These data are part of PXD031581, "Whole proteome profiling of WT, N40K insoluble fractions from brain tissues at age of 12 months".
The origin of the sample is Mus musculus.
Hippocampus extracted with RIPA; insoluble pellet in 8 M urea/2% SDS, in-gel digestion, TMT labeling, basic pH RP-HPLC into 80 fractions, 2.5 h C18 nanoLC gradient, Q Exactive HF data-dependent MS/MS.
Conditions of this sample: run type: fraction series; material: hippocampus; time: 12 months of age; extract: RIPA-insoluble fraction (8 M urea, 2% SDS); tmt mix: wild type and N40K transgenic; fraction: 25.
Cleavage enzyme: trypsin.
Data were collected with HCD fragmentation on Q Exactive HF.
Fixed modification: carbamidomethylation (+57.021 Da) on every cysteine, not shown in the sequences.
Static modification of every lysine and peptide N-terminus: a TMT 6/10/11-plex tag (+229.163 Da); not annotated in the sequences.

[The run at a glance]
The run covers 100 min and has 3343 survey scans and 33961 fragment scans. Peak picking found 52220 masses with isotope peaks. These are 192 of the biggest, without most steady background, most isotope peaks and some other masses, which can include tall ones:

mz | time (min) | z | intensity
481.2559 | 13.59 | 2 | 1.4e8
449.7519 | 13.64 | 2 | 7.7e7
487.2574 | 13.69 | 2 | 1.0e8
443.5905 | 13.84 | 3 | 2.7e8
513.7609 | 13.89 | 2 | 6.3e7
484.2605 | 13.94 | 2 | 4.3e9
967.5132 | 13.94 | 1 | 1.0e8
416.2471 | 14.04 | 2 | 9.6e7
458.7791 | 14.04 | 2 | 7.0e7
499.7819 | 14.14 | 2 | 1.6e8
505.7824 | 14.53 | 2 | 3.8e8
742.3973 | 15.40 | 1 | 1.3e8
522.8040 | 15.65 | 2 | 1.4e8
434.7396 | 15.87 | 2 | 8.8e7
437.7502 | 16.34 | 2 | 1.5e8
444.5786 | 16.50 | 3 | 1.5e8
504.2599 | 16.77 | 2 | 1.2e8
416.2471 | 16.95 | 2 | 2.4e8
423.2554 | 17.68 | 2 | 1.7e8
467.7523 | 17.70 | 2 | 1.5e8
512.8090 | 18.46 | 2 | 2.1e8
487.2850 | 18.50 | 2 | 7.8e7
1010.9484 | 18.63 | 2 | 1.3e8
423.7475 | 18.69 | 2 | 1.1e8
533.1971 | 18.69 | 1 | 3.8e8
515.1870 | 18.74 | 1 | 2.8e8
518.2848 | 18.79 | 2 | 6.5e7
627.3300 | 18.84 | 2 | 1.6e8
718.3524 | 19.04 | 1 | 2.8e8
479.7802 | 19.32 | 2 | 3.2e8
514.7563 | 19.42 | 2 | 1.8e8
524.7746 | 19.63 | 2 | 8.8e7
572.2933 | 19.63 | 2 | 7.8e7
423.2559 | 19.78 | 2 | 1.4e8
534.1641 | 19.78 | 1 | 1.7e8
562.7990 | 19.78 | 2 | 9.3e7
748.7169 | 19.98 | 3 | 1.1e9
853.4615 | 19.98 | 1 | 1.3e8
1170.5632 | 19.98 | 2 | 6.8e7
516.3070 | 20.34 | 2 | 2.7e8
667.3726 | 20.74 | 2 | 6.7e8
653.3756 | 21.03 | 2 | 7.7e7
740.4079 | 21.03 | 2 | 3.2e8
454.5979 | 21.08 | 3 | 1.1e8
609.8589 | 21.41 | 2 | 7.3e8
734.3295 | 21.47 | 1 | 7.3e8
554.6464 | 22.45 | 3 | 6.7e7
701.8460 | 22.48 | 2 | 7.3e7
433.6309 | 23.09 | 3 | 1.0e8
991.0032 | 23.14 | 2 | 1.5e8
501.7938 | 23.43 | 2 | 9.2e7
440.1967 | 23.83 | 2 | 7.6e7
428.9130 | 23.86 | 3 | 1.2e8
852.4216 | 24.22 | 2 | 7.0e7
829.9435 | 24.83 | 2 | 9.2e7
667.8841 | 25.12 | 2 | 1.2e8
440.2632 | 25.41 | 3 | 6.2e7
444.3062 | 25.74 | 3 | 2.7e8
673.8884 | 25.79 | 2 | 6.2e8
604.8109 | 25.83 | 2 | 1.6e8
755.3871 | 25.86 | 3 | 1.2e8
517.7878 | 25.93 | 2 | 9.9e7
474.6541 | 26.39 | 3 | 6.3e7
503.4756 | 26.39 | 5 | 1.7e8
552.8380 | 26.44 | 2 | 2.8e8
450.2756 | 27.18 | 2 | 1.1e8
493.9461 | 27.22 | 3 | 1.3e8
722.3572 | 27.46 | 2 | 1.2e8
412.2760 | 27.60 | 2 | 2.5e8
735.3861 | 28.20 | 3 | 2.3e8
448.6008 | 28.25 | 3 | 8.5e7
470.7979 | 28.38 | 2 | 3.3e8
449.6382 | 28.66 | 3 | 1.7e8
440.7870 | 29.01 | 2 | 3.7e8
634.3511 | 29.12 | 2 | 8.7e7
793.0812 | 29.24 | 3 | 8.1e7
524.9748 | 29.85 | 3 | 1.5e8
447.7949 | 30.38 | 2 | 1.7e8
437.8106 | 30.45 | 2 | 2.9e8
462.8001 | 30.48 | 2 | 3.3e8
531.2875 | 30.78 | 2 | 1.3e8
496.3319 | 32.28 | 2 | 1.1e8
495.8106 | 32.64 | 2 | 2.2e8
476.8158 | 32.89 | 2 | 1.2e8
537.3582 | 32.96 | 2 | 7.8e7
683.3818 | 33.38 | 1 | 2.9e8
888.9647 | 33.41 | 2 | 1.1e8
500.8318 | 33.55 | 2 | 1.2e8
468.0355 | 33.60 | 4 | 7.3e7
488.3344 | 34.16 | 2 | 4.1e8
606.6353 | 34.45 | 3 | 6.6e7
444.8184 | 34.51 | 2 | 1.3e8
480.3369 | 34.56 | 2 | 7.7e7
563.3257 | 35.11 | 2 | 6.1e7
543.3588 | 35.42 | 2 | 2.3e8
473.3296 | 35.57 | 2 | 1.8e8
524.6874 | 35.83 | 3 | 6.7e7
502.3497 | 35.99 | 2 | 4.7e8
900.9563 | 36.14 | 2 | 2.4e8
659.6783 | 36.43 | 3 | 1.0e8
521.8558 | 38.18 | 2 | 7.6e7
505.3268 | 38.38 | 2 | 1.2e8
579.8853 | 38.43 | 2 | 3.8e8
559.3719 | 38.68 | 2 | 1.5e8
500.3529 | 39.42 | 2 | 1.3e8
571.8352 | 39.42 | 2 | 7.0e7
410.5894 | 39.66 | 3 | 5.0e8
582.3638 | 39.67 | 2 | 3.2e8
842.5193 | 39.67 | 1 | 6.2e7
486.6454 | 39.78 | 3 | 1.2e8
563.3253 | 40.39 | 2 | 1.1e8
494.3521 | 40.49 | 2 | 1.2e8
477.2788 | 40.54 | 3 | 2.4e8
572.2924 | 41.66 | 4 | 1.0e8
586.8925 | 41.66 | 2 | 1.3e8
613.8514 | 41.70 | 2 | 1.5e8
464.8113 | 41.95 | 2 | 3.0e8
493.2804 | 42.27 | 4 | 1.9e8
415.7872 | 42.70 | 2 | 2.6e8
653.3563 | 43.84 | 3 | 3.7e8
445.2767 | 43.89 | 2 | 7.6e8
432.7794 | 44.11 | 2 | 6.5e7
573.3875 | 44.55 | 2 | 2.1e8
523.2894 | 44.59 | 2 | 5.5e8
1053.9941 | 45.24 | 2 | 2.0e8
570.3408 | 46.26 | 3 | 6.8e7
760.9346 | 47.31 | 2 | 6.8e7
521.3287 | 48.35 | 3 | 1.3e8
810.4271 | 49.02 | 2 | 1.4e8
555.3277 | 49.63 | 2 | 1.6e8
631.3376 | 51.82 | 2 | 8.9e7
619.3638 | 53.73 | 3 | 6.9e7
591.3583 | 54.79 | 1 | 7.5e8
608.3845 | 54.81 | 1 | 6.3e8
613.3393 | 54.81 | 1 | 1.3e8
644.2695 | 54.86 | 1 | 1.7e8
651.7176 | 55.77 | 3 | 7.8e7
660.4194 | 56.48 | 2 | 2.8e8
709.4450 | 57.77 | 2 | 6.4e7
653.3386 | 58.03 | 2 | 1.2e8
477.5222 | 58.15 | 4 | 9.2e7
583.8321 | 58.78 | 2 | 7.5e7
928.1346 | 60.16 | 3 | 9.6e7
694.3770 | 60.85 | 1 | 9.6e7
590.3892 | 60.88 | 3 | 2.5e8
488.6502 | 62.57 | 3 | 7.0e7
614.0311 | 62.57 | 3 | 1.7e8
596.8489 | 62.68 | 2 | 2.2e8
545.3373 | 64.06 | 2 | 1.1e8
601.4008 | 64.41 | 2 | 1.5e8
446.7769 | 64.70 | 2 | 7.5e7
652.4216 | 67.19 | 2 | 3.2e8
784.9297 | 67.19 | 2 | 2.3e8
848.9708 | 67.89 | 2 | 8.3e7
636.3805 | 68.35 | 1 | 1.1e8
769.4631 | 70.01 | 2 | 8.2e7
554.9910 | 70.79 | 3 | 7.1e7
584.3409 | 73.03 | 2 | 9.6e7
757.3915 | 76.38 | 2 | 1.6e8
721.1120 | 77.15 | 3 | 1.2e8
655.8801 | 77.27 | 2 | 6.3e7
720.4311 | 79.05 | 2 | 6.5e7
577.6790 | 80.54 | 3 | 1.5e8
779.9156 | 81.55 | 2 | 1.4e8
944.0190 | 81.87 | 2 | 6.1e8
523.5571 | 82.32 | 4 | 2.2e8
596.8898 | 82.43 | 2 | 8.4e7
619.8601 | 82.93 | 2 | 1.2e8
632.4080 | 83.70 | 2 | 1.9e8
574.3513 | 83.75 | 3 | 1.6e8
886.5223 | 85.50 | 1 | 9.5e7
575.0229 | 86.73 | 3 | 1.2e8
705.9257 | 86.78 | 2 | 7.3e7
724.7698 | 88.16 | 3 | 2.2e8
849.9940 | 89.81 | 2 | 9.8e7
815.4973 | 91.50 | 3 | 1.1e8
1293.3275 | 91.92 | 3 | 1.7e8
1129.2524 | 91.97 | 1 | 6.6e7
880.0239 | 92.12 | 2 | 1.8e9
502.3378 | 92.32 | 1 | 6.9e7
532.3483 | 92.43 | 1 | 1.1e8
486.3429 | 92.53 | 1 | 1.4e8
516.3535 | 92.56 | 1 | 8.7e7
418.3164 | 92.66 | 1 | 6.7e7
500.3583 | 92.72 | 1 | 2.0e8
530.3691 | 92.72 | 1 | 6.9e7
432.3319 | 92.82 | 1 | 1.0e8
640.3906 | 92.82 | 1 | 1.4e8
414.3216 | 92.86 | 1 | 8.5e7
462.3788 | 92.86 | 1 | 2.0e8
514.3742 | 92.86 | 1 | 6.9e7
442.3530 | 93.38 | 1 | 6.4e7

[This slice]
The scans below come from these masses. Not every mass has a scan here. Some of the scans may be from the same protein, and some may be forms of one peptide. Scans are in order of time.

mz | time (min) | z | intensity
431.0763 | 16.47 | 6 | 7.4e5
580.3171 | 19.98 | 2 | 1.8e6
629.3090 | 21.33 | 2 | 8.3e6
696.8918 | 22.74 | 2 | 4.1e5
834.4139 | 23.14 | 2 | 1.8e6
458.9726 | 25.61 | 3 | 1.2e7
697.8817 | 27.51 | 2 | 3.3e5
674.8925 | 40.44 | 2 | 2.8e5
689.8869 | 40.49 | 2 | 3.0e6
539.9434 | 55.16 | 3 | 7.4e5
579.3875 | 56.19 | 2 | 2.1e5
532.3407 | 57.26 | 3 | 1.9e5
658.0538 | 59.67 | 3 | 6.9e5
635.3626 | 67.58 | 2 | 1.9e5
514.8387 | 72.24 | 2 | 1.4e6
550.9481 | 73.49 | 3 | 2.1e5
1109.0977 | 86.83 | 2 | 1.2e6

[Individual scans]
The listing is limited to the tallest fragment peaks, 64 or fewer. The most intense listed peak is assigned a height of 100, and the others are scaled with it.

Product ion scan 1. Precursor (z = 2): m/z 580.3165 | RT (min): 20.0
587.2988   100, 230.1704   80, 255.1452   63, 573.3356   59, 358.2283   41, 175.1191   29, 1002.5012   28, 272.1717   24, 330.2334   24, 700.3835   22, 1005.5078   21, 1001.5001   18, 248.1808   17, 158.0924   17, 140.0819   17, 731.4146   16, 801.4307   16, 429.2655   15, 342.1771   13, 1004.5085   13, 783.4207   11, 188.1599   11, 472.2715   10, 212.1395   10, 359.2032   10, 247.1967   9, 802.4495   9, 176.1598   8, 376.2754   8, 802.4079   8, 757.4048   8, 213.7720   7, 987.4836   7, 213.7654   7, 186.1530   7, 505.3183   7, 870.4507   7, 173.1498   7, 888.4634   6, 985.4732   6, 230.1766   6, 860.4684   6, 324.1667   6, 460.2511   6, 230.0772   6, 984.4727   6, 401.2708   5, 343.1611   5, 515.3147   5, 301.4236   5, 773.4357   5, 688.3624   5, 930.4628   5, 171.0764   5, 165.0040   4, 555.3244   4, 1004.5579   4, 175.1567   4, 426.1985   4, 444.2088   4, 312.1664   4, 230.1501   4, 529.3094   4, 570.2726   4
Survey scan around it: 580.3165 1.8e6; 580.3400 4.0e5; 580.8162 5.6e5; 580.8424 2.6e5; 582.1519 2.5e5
Interpreted peaks:
  175.12 y1 +R
  272.17 y2 +P
  359.20 y3 +S
  460.25 y4 +T
  573.34 y5 +L
  688.36 y6 +D
  802.41 y7 +N
  358.23 b1 +Q
  472.27 b2 +N
  587.30 b3 +D
  700.38 b4 +L
  801.43 b5 +T
  888.46 b6 +S
  158.09 y1-NH3
  255.15 y2-NH3
  342.18 y3-NH3
  555.32 y5-H2O
  570.27 b3-NH3
  783.42 b5-H2O
  870.45 b6-H2O
  330.23 a1
  773.44 a5
  860.47 a6
  230.08 internal ND
  343.16 internal NDL
  444.21 internal NDLT
  230.17 cleaved tag
Best candidate: QNDLTSPR, very strong

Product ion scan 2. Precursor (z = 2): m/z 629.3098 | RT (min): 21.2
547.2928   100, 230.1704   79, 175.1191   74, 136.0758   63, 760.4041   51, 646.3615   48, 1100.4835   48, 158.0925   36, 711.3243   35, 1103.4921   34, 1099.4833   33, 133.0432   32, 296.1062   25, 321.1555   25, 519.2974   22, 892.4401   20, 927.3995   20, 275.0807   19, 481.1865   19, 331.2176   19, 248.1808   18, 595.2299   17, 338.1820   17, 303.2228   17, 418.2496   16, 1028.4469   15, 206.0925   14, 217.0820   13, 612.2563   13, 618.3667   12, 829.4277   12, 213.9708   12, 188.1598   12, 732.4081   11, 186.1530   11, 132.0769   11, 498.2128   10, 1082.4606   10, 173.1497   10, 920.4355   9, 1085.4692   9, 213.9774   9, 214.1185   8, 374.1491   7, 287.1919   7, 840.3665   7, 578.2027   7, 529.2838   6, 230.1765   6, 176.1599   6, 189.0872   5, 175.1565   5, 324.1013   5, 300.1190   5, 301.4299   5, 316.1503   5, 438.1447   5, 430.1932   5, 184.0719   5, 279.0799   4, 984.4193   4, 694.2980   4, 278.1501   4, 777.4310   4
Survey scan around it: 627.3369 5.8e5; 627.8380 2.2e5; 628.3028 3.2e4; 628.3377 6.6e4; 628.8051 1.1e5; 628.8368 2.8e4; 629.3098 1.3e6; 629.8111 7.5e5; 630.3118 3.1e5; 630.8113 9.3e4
Interpreted peaks:
  175.12 y1 +R
  338.18 y2 +Y
  498.21 y3 +C
  612.26 y4 +N
  711.32 y5 +V
  840.37 y6 +E
  927.40 y7 +S
  331.22 b1 +T
  418.25 b2 +S
  547.29 b3 +E
  646.36 b4 +V
  760.40 b5 +N
  920.44 b6 +C
  158.09 y1-NH3
  321.16 y2-NH3
  481.19 y3-NH3
  595.23 y4-NH3
  694.30 y5-NH3
  529.28 b3-H2O
  303.22 a1
  519.30 a3
  618.37 a4
  732.41 a5
  892.44 a6
  189.09 internal SE-CO
  214.12 internal VN
  217.08 internal SE
  275.08 internal NC
  296.11 internal CY-CO
  316.15 internal SEV
  324.10 internal CY
  374.15 internal VNC
  430.19 internal SEVN
  438.14 internal NCY
  133.04 imm(C(cam))
  136.08 imm(Y)
  230.17 cleaved tag
Best candidate: TSEVNCYR, very strong

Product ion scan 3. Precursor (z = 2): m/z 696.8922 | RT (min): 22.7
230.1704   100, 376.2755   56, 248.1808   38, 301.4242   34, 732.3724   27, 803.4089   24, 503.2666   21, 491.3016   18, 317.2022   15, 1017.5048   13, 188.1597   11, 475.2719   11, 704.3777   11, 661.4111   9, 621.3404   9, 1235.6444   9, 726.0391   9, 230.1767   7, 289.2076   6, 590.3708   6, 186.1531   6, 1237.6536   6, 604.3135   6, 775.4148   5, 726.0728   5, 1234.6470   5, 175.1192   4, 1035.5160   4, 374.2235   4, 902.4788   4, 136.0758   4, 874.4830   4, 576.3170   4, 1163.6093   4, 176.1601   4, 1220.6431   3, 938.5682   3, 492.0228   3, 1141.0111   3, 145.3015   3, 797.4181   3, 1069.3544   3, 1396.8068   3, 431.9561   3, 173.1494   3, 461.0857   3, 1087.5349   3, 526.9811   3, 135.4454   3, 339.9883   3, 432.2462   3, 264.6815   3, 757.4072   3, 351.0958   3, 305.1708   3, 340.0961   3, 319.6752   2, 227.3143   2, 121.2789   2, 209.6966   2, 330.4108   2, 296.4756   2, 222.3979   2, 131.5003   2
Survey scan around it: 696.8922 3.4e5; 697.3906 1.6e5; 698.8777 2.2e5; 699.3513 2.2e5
Interpreted peaks:
  376.28 y1 +K
  491.30 y2 +D
  590.37 y3 +V
  661.41 y4 +A
  317.20 b1 +S
  374.22 b2 +G
  503.27 b3 +E
  604.31 b4 +T
  732.37 b5 +Q
  803.41 b6 +A
  902.48 b7 +V
  1017.50 b8 +D
  289.21 a1
  475.27 a3
  576.32 a4
  704.38 a5
  775.41 a6
  874.48 a7
  230.17 cleaved tag
Best candidate: SGETQAVDK, very strong

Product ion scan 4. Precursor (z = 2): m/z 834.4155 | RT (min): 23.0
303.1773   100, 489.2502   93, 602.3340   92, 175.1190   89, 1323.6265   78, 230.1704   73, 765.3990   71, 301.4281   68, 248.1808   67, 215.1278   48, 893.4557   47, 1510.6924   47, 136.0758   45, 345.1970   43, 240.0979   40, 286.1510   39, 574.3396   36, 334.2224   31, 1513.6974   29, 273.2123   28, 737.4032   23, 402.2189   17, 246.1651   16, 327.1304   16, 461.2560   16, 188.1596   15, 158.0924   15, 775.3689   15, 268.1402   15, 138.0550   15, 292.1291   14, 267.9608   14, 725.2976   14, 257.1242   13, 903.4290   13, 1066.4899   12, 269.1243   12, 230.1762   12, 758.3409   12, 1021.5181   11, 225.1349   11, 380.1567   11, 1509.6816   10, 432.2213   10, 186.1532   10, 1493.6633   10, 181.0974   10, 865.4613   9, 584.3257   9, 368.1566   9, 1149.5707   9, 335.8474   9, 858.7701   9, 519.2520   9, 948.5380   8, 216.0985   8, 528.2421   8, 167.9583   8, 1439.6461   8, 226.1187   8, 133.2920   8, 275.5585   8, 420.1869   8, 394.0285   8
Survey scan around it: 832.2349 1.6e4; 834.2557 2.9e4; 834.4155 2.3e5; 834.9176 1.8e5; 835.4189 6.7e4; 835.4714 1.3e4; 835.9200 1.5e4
Interpreted peaks:
  175.12 y1 +R
  303.18 y2 +Q
  432.22 y3 +E
  519.25 y4 +S
  775.37 y6 +QQ
  903.43 y7 +Q
  1066.49 y8 +Y
  1323.63 y11 +GSL
  345.20 b1 +D
  402.22 b2 +G
  489.25 b3 +S
  602.33 b4 +L
  765.40 b5 +Y
  893.46 b6 +Q
  1021.52 b7 +Q
  1149.57 b8 +Q
  158.09 y1-NH3
  286.15 y2-NH3
  758.34 y6-NH3
  584.33 b4-H2O
  461.26 a3
  574.34 a4
  737.40 a5
  865.46 a6
  216.10 internal QS
  257.12 internal QQ
  292.13 internal YQ
  420.19 internal YQQ
  136.08 imm(Y)
  230.17 cleaved tag
Best candidate: DGSLYQQQSEQR, very strong

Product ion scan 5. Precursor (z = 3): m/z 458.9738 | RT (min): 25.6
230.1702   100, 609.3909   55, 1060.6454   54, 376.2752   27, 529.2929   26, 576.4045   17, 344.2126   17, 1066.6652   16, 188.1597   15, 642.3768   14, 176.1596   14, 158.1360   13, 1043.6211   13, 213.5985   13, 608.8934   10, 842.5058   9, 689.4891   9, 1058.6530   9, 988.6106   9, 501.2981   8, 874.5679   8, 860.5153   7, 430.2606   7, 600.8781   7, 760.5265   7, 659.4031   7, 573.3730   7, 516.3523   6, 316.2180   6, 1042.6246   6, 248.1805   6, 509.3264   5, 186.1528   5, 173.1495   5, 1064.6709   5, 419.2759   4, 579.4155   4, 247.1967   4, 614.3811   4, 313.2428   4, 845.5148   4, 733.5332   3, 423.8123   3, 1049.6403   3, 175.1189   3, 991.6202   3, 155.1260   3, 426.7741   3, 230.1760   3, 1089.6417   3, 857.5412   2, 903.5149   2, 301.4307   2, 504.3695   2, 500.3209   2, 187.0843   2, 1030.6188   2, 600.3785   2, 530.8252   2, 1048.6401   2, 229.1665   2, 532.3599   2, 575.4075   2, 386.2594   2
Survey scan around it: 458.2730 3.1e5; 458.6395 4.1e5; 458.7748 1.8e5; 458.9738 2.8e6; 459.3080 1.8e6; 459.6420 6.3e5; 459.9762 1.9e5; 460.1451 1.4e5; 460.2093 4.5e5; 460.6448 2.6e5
Interpreted peaks: no assignments
Best candidate: no reliable match

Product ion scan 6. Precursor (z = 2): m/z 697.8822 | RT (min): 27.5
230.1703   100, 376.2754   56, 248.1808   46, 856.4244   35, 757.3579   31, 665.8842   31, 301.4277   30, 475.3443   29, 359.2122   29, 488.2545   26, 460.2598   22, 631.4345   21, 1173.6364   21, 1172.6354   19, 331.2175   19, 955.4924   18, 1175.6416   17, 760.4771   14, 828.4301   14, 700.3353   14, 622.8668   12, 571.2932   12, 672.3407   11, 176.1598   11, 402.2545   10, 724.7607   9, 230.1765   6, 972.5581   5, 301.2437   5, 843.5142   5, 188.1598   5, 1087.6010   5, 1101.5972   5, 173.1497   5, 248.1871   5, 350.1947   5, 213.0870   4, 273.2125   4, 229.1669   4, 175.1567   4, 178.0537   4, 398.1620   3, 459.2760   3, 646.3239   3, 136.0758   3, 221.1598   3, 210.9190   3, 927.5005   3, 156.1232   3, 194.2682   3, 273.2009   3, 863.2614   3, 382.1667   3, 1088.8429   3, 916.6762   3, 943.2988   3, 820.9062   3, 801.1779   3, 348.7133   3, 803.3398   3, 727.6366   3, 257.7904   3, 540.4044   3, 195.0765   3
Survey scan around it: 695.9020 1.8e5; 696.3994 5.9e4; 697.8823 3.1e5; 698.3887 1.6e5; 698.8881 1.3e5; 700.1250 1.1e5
Interpreted peaks:
  376.28 y1 +K
  475.34 y2 +V
  631.43 y4 +GV
  760.48 y5 +E
  359.21 b1 +E
  488.25 b2 +E
  843.51 y6-CH4SO
  972.56 y7-CH4SO
  571.29 b3-CH4SO
  700.34 b4-CH4SO
  757.36 b5-CH4SO
  803.34 b5-H2O
  856.42 b6-CH4SO
  955.49 b7-CH4SO
  331.22 a1
  460.26 a2
  665.88 precursor-CH4SO²⁺
  230.17 cleaved tag
Best candidate: EEM(ox)EGVVK, very strong

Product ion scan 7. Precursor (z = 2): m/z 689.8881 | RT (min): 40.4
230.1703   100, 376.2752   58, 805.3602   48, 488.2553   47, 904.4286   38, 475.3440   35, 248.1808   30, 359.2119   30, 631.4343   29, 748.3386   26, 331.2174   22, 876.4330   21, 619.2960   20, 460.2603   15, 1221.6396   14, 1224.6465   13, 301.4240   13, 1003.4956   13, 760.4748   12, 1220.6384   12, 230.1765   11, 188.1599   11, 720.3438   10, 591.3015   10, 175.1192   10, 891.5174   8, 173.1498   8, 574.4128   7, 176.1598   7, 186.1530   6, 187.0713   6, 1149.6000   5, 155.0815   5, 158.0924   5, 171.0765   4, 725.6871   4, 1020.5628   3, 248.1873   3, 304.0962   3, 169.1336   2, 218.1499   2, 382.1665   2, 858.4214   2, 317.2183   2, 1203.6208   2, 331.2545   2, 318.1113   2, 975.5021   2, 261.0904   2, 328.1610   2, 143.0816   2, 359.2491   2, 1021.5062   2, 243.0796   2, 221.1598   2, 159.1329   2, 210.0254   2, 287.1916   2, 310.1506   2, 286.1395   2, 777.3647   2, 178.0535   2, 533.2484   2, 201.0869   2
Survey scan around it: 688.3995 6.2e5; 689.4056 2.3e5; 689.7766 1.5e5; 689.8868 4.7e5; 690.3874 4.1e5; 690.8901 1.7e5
Against scan 6, the neutral mass is about 15.99 Da lighter. Shared peaks include that scan's b1, b2, y1, y2, y4 and y5.
Interpreted peaks:
  376.28 y1 +K
  475.34 y2 +V
  574.41 y3 +V
  631.43 y4 +G
  760.47 y5 +E
  891.52 y6 +M
  1020.56 y7 +E
  359.21 b1 +E
  488.26 b2 +E
  619.30 b3 +M
  748.34 b4 +E
  805.36 b5 +G
  904.43 b6 +V
  1003.50 b7 +V
  359.25 y1-NH3
  331.22 a1
  460.26 a2
  591.30 a3
  720.34 a4
  777.36 a5
  876.43 a6
  975.50 a7
  187.07 internal EG
  243.08 internal EM-H2O
  261.09 internal EM
  286.14 internal EGV
  318.11 internal MEG
  230.17 cleaved tag
Best candidate: EEMEGVVK, very strong

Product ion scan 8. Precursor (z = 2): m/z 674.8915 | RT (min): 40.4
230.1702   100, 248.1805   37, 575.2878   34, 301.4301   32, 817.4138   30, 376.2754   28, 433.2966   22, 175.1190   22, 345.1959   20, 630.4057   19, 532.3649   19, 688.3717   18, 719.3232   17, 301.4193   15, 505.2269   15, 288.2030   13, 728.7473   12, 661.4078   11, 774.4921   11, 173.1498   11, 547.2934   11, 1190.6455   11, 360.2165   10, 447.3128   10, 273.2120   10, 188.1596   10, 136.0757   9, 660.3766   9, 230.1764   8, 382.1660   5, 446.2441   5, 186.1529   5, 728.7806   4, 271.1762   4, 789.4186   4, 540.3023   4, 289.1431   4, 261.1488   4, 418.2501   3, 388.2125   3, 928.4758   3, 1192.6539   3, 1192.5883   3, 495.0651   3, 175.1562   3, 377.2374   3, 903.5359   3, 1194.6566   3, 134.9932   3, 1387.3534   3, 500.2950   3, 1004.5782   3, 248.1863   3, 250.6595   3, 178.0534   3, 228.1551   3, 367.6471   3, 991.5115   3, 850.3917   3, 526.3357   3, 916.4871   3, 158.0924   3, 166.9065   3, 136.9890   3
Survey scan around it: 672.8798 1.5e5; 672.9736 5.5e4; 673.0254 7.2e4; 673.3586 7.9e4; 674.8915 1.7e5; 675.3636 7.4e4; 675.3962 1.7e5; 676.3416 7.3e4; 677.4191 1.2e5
Interpreted peaks:
  376.28 y1 +K
  433.30 y2 +G
  532.36 y3 +V
  661.41 y4 +E
  774.49 y5 +L
  903.54 y6 +E
  1004.58 y7 +T
  345.20 b1 +D
  446.24 b2 +T
  575.29 b3 +E
  688.37 b4 +L
  817.41 b5 +E
  916.49 b6 +V
  418.25 a2
  547.29 a3
  660.38 a4
  789.42 a5
  230.17 cleaved tag
Best candidate: DTELEVGK, very strong

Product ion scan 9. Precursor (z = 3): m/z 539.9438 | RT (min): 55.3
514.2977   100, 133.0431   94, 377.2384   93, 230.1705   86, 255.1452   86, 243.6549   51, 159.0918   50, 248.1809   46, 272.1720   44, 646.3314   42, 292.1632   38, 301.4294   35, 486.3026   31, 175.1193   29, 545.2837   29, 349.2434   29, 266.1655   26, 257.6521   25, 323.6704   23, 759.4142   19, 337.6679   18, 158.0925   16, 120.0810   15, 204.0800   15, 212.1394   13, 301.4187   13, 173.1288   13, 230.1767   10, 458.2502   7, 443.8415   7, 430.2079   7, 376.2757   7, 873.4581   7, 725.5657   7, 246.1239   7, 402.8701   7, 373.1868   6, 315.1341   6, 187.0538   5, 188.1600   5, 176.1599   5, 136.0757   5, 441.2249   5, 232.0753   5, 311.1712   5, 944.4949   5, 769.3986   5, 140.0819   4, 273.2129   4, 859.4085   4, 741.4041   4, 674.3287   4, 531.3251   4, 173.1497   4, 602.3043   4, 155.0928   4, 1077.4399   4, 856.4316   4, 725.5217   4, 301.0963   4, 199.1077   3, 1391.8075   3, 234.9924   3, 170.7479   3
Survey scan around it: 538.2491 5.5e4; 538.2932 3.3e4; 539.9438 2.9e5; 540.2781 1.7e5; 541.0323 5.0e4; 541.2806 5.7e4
Interpreted peaks:
  175.12 y1 +R
  272.17 y2 +P
  458.25 y3 +W
  545.28 y4 +S
  646.33 y5 +T
  323.67 y5²⁺
  759.41 y6 +L
  873.46 y7 +N
  944.49 y8 +A
  377.24 b1 +F
  514.30 b2 +H
  257.65 b2²⁺
  674.33 b3 +C
  337.67 b3²⁺
  373.19 b4²⁺ +A
  859.41 b5 +N
  430.21 b5²⁺
  158.09 y1-NH3
  255.15 y2-NH3
  441.22 y3-NH3
  741.40 y6-H2O
  856.43 y7-NH3
  349.24 a1
  486.30 a2
  204.08 internal CA-CO
  232.08 internal CA
  120.08 imm(F)
  133.04 imm(C(cam))
  159.09 imm(W)
  230.17 cleaved tag
Best candidate: FHCANLTSWPR, very strong

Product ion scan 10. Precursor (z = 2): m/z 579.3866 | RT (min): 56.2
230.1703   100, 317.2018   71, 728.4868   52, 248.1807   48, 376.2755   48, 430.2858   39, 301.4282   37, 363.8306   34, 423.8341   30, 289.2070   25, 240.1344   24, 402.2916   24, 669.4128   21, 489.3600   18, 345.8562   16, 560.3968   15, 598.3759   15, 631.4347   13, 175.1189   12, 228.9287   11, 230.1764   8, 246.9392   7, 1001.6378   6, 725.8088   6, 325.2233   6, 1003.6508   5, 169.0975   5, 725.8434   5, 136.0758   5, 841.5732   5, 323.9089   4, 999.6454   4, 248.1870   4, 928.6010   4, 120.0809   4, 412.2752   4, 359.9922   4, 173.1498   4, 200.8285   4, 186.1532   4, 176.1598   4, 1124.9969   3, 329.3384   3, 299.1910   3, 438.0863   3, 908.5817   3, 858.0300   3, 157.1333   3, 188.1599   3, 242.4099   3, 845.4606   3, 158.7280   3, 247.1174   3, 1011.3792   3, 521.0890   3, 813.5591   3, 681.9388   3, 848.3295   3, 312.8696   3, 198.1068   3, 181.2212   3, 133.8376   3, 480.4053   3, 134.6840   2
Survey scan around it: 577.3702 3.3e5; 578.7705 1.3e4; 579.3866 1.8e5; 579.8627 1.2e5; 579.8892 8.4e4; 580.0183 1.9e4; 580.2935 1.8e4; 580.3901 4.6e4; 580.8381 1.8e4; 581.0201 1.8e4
Interpreted peaks:
  376.28 y1 +K
  489.36 y2 +L
  560.40 y3 +A
  631.43 y4 +A
  728.49 y5 +P
  841.57 y6 +L
  317.20 b1 +S
  430.29 b2 +L
  598.38 b4 +PA
  669.41 b5 +A
  412.28 b2-H2O
  289.21 a1
  402.29 a2
  169.10 internal PA
  240.13 internal PAA
  230.17 cleaved tag
Best candidate: SLPAALK, very strong

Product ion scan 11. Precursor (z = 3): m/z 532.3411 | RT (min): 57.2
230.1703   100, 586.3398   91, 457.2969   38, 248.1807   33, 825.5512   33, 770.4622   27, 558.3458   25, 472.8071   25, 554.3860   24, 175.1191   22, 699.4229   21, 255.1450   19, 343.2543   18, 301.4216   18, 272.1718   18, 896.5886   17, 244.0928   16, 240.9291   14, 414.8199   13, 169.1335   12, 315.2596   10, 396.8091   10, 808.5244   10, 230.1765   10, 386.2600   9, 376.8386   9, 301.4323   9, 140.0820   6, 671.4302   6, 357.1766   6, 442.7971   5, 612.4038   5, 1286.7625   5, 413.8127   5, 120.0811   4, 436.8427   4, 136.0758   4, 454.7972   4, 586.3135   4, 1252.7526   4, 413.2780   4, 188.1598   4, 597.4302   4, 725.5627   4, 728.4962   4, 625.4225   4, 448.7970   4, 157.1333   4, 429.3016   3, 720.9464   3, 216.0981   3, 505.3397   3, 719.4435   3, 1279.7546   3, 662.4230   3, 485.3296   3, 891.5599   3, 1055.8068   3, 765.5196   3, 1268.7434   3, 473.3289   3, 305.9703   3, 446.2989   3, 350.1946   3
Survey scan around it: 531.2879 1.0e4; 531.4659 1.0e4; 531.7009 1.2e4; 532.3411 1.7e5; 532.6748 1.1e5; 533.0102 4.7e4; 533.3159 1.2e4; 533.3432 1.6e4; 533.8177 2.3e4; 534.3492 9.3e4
Interpreted peaks:
  175.12 y1 +R
  272.17 y2 +P
  728.50 y4 +VK
  825.55 y5 +P
  413.28 y5²⁺
  896.59 y6 +A
  448.80 y6²⁺
  505.34 y7²⁺ +L
  1252.75 y9 +NE
  343.25 b1 +L
  457.30 b2 +N
  586.34 b3 +E
  699.42 b4 +L
  770.46 b5 +A
  662.42 b8²⁺ +PVK
  255.15 y2-NH3
  612.40 y3-NH3
  808.52 y5-NH3
  315.26 a1
  429.30 a2
  558.35 a3
  671.43 a4
  216.10 internal NE-CO
  244.09 internal NE
  357.18 internal NEL
  554.39 internal PVK
  625.42 internal APVK
  230.17 cleaved tag
Best candidate: LNELAPVKPR, very strong

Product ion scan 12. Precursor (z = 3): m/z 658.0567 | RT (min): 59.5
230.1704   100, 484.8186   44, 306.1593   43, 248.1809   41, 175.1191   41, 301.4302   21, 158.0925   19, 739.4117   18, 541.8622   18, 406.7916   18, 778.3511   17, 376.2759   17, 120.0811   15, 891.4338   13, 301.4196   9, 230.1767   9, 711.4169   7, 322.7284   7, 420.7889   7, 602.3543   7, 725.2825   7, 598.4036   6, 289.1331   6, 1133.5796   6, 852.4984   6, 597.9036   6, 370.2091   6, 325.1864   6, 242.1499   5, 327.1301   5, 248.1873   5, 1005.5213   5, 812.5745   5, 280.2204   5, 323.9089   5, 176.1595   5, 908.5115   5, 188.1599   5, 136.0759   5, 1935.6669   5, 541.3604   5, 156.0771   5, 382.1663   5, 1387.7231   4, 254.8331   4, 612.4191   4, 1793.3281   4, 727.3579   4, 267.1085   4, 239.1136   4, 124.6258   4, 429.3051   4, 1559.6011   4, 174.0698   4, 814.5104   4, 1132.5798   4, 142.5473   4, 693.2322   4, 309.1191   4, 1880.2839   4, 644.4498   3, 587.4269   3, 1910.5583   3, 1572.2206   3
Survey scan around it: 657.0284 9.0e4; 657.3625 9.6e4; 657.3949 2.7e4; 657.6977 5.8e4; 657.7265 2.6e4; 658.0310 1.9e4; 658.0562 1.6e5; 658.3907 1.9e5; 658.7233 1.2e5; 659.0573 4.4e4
Interpreted peaks:
  175.12 y1 +R
  306.16 y2 +M
  778.35 y6
  891.43 y7 +I
  1132.58 y9 +QL
  587.43 b1 +K
  644.45 b2 +G
  322.73 b2²⁺
  420.79 b4²⁺ +PV
  484.82 b5²⁺ +Q
  541.36 b6²⁺ +L
  597.90 b7²⁺ +I
  158.09 y1-NH3
  289.13 y2-NH3
  325.19 internal PVQ
  370.21 internal IQQ
  230.17 cleaved tag
  598.40 b7²⁺ isotope
Best candidate: KGPVQLIQQSEMR, strong

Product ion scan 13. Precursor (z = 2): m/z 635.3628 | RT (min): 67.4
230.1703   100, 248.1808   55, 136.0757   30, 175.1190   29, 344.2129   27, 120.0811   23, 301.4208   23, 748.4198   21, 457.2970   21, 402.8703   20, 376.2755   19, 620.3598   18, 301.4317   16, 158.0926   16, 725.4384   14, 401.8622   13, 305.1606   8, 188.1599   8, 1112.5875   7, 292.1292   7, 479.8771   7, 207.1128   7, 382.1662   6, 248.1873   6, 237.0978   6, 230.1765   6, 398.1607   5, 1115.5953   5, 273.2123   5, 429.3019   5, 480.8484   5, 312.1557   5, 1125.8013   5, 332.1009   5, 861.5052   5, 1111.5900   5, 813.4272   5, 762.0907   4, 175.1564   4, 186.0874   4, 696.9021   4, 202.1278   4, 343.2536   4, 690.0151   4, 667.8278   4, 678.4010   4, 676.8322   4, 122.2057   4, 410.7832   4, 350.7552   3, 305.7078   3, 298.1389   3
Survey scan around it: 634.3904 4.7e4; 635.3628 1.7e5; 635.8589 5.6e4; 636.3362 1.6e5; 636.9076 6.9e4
Interpreted peaks:
  175.12 y1 +R
  813.43 y6
  344.21 b1 +N
  457.30 b2 +I
  620.36 b3 +Y
  748.42 b4 +Q
  861.51 b5 +L
  158.09 y1-NH3
  305.16 y2-NH3
  429.30 a2
  120.08 imm(F)
  136.08 imm(Y)
  230.17 cleaved tag
Best candidate: NIYQLSFR, very strong

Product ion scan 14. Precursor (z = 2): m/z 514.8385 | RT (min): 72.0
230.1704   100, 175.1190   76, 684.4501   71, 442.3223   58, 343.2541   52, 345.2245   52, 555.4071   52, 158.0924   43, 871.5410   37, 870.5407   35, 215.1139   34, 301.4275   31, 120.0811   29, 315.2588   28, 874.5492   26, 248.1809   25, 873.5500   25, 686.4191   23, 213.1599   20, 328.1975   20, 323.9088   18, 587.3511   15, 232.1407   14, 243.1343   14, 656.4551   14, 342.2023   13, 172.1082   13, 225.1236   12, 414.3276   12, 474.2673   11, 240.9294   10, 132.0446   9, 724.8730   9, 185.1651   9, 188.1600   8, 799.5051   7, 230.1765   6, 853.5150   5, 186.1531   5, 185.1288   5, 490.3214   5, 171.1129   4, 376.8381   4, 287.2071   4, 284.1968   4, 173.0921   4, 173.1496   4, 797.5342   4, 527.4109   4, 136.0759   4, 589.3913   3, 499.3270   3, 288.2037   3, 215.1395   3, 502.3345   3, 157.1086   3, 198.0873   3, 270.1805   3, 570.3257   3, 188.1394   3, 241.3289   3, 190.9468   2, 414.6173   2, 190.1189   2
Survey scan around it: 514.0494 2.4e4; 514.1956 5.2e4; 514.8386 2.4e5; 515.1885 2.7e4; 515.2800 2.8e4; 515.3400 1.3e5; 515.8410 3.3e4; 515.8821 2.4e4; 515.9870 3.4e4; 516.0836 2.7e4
Interpreted peaks:
  175.12 y1 +R
  232.14 y2 +G
  345.22 y3 +L
  474.27 y4 +E
  587.35 y5 +L
  686.42 y6 +V
  343.25 b1 +L
  442.32 b2 +V
  555.41 b3 +L
  684.45 b4 +E
  797.53 b5 +L
  157.11 y1-H2O
  158.09 y1-NH3
  215.11 y2-NH3
  328.20 y3-NH3
  570.33 y5-NH3
  315.26 a1
  414.33 a2
  527.41 a3
  656.46 a4
  171.11 internal LG
  185.17 internal VL-CO
  213.16 internal VL
  215.14 internal LE-CO
  225.12 internal LE-H2O
  243.13 internal LE
  342.20 internal VLE
  230.17 cleaved tag
Best candidate: LVLELGR, strong; else IVLEIGR, very weak
Mass alone cannot separate the I and L versions.

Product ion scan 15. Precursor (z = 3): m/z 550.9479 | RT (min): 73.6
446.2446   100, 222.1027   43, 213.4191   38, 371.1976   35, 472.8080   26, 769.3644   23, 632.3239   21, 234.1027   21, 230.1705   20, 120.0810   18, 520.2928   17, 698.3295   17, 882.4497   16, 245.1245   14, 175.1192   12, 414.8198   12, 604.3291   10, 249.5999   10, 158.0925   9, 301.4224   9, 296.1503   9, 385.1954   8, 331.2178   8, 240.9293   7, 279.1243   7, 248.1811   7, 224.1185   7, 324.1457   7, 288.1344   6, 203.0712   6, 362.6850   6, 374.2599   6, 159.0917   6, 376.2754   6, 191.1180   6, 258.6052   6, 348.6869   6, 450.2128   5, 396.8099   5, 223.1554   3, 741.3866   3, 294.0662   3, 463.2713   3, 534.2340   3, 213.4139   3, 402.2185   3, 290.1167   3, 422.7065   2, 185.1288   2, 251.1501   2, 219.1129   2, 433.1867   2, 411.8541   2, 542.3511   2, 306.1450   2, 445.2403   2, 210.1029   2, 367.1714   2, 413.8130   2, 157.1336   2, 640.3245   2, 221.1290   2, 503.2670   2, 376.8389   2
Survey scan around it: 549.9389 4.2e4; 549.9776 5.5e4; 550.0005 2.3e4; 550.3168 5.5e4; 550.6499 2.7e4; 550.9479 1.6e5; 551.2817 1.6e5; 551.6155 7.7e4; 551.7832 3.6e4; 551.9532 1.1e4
Interpreted peaks:
  175.12 y1 +R
  450.21 y4 +GMS
  698.33 y6 +FT
  769.36 y7 +A
  331.22 b1 +T
  446.24 b2 +D
  632.32 b3 +W
  385.20 b4²⁺ +H
  158.09 y1-NH3
  245.12 y2-NH3
  433.19 y4-NH3
  534.23 y5-NH3
  604.33 a3
  157.13 internal LA-CO
  185.13 internal LA
  191.12 internal AF-CO
  219.11 internal AF
  223.16 internal HL-CO
  251.15 internal HL
  288.13 internal FTG-H2O
  290.12 internal TGM
  296.15 internal WH-CO
  306.15 internal FTG
  324.15 internal WH
  120.08 imm(F)
  159.09 imm(W)
  230.17 cleaved tag
Best candidate: TDWHLAFTGMSR, very strong

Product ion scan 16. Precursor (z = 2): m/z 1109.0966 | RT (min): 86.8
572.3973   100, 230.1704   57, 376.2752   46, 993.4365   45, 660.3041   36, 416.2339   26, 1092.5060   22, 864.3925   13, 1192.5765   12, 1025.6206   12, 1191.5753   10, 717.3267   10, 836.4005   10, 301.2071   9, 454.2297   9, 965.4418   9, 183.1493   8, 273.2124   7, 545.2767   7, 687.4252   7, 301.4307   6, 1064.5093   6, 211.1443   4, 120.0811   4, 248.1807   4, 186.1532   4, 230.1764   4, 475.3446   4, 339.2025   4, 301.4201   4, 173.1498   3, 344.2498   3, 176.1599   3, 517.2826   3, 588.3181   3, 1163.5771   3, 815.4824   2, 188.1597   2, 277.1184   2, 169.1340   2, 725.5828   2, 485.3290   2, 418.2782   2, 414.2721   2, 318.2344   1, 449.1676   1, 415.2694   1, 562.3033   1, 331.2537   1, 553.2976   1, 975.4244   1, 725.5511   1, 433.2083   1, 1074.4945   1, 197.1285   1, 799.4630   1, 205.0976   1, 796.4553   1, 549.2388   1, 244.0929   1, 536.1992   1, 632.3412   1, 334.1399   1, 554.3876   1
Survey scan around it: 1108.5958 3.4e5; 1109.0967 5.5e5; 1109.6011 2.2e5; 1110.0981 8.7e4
Interpreted peaks:
  376.28 y1 +K
  475.34 y2 +V
  572.40 y3 +P
  687.43 y4 +D
  815.48 y5 +Q
  1025.62 y7 +PI
  301.21 b1 +A
  416.23 b2 +D
  545.28 b3 +E
  660.30 b4 +D
  717.33 b5 +G
  864.39 b6 +F
  993.44 b7 +E
  1092.51 b8 +V
  1191.58 b9 +V
  554.39 y3-H2O
  975.42 b7-H2O
  1074.49 b8-H2O
  273.21 a1
  517.28 a3
  836.40 a6
  965.44 a7
  1064.51 a8
  1163.58 a9
  169.13 internal VP-CO
  183.15 internal PI-CO
  197.13 internal VP
  205.10 internal GF
  211.14 internal PI
  244.09 internal QD
  277.12 internal FE
  334.14 internal GFE
  339.20 internal PIQ
  433.21 internal GFEV
  449.17 internal EDGF
  454.23 internal PIQD
  120.08 imm(F)
  230.17 cleaved tag
  1192.58 b9 isotope
Best candidate: ADEDGFEVVPIQDPVK at M+1, very strong

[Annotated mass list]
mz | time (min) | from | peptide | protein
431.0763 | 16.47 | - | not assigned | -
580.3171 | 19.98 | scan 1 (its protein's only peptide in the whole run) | QNDLTSPR | Afg1l (rests on one peptide)
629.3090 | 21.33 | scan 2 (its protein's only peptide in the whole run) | TSEVNCYR | Cnbp (rests on one peptide)
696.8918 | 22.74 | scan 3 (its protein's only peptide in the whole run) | SGETQAVDK | Nufip2 (rests on one peptide)
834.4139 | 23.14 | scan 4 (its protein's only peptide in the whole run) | DGSLYQQQSEQR | Map4k3 (rests on one peptide)
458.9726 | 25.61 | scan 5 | not assigned | -
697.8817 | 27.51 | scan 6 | EEM(ox)EGVVK | Tbk1
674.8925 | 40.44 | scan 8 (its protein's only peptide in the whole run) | DTELEVGK | Poc5 (rests on one peptide)
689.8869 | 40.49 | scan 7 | EEMEGVVK | Tbk1
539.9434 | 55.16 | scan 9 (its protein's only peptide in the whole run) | FHCANLTSWPR | Crbn (rests on one peptide)
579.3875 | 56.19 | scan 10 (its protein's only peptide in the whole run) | SLPAALK | Fndc3a (rests on one peptide)
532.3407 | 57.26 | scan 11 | LNELAPVKPR | Slc5a7
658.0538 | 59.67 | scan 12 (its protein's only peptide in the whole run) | KGPVQLIQQSEMR | Kctd16 (rests on one peptide)
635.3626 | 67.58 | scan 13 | NIYQLSFR | Slc5a7
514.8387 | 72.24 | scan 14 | LVLELGR | Tbk1 (or a close relative)
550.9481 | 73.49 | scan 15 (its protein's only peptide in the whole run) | TDWHLAFTGMSR | Prrc1 (rests on one peptide)
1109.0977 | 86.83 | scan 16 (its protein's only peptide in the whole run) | ADEDGFEVVPIQDPVK at M+1 | Ftsj3 (rests on one peptide)

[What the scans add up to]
- Scans 6, 7 and 14: 2 peptides of Serine/threonine-protein kinase TBK1 (Tbk1, Q9WUN2). These scans cover residues 359-365 and 695-702 of its 729 residues. 1 of the peptides could also come from a close relative.
- Scans 11 and 13: 2 peptides of High affinity choline transporter 1 (Slc5a7, Q8BGY9). These scans cover residues 362-369 and 539-548 of its 580 residues.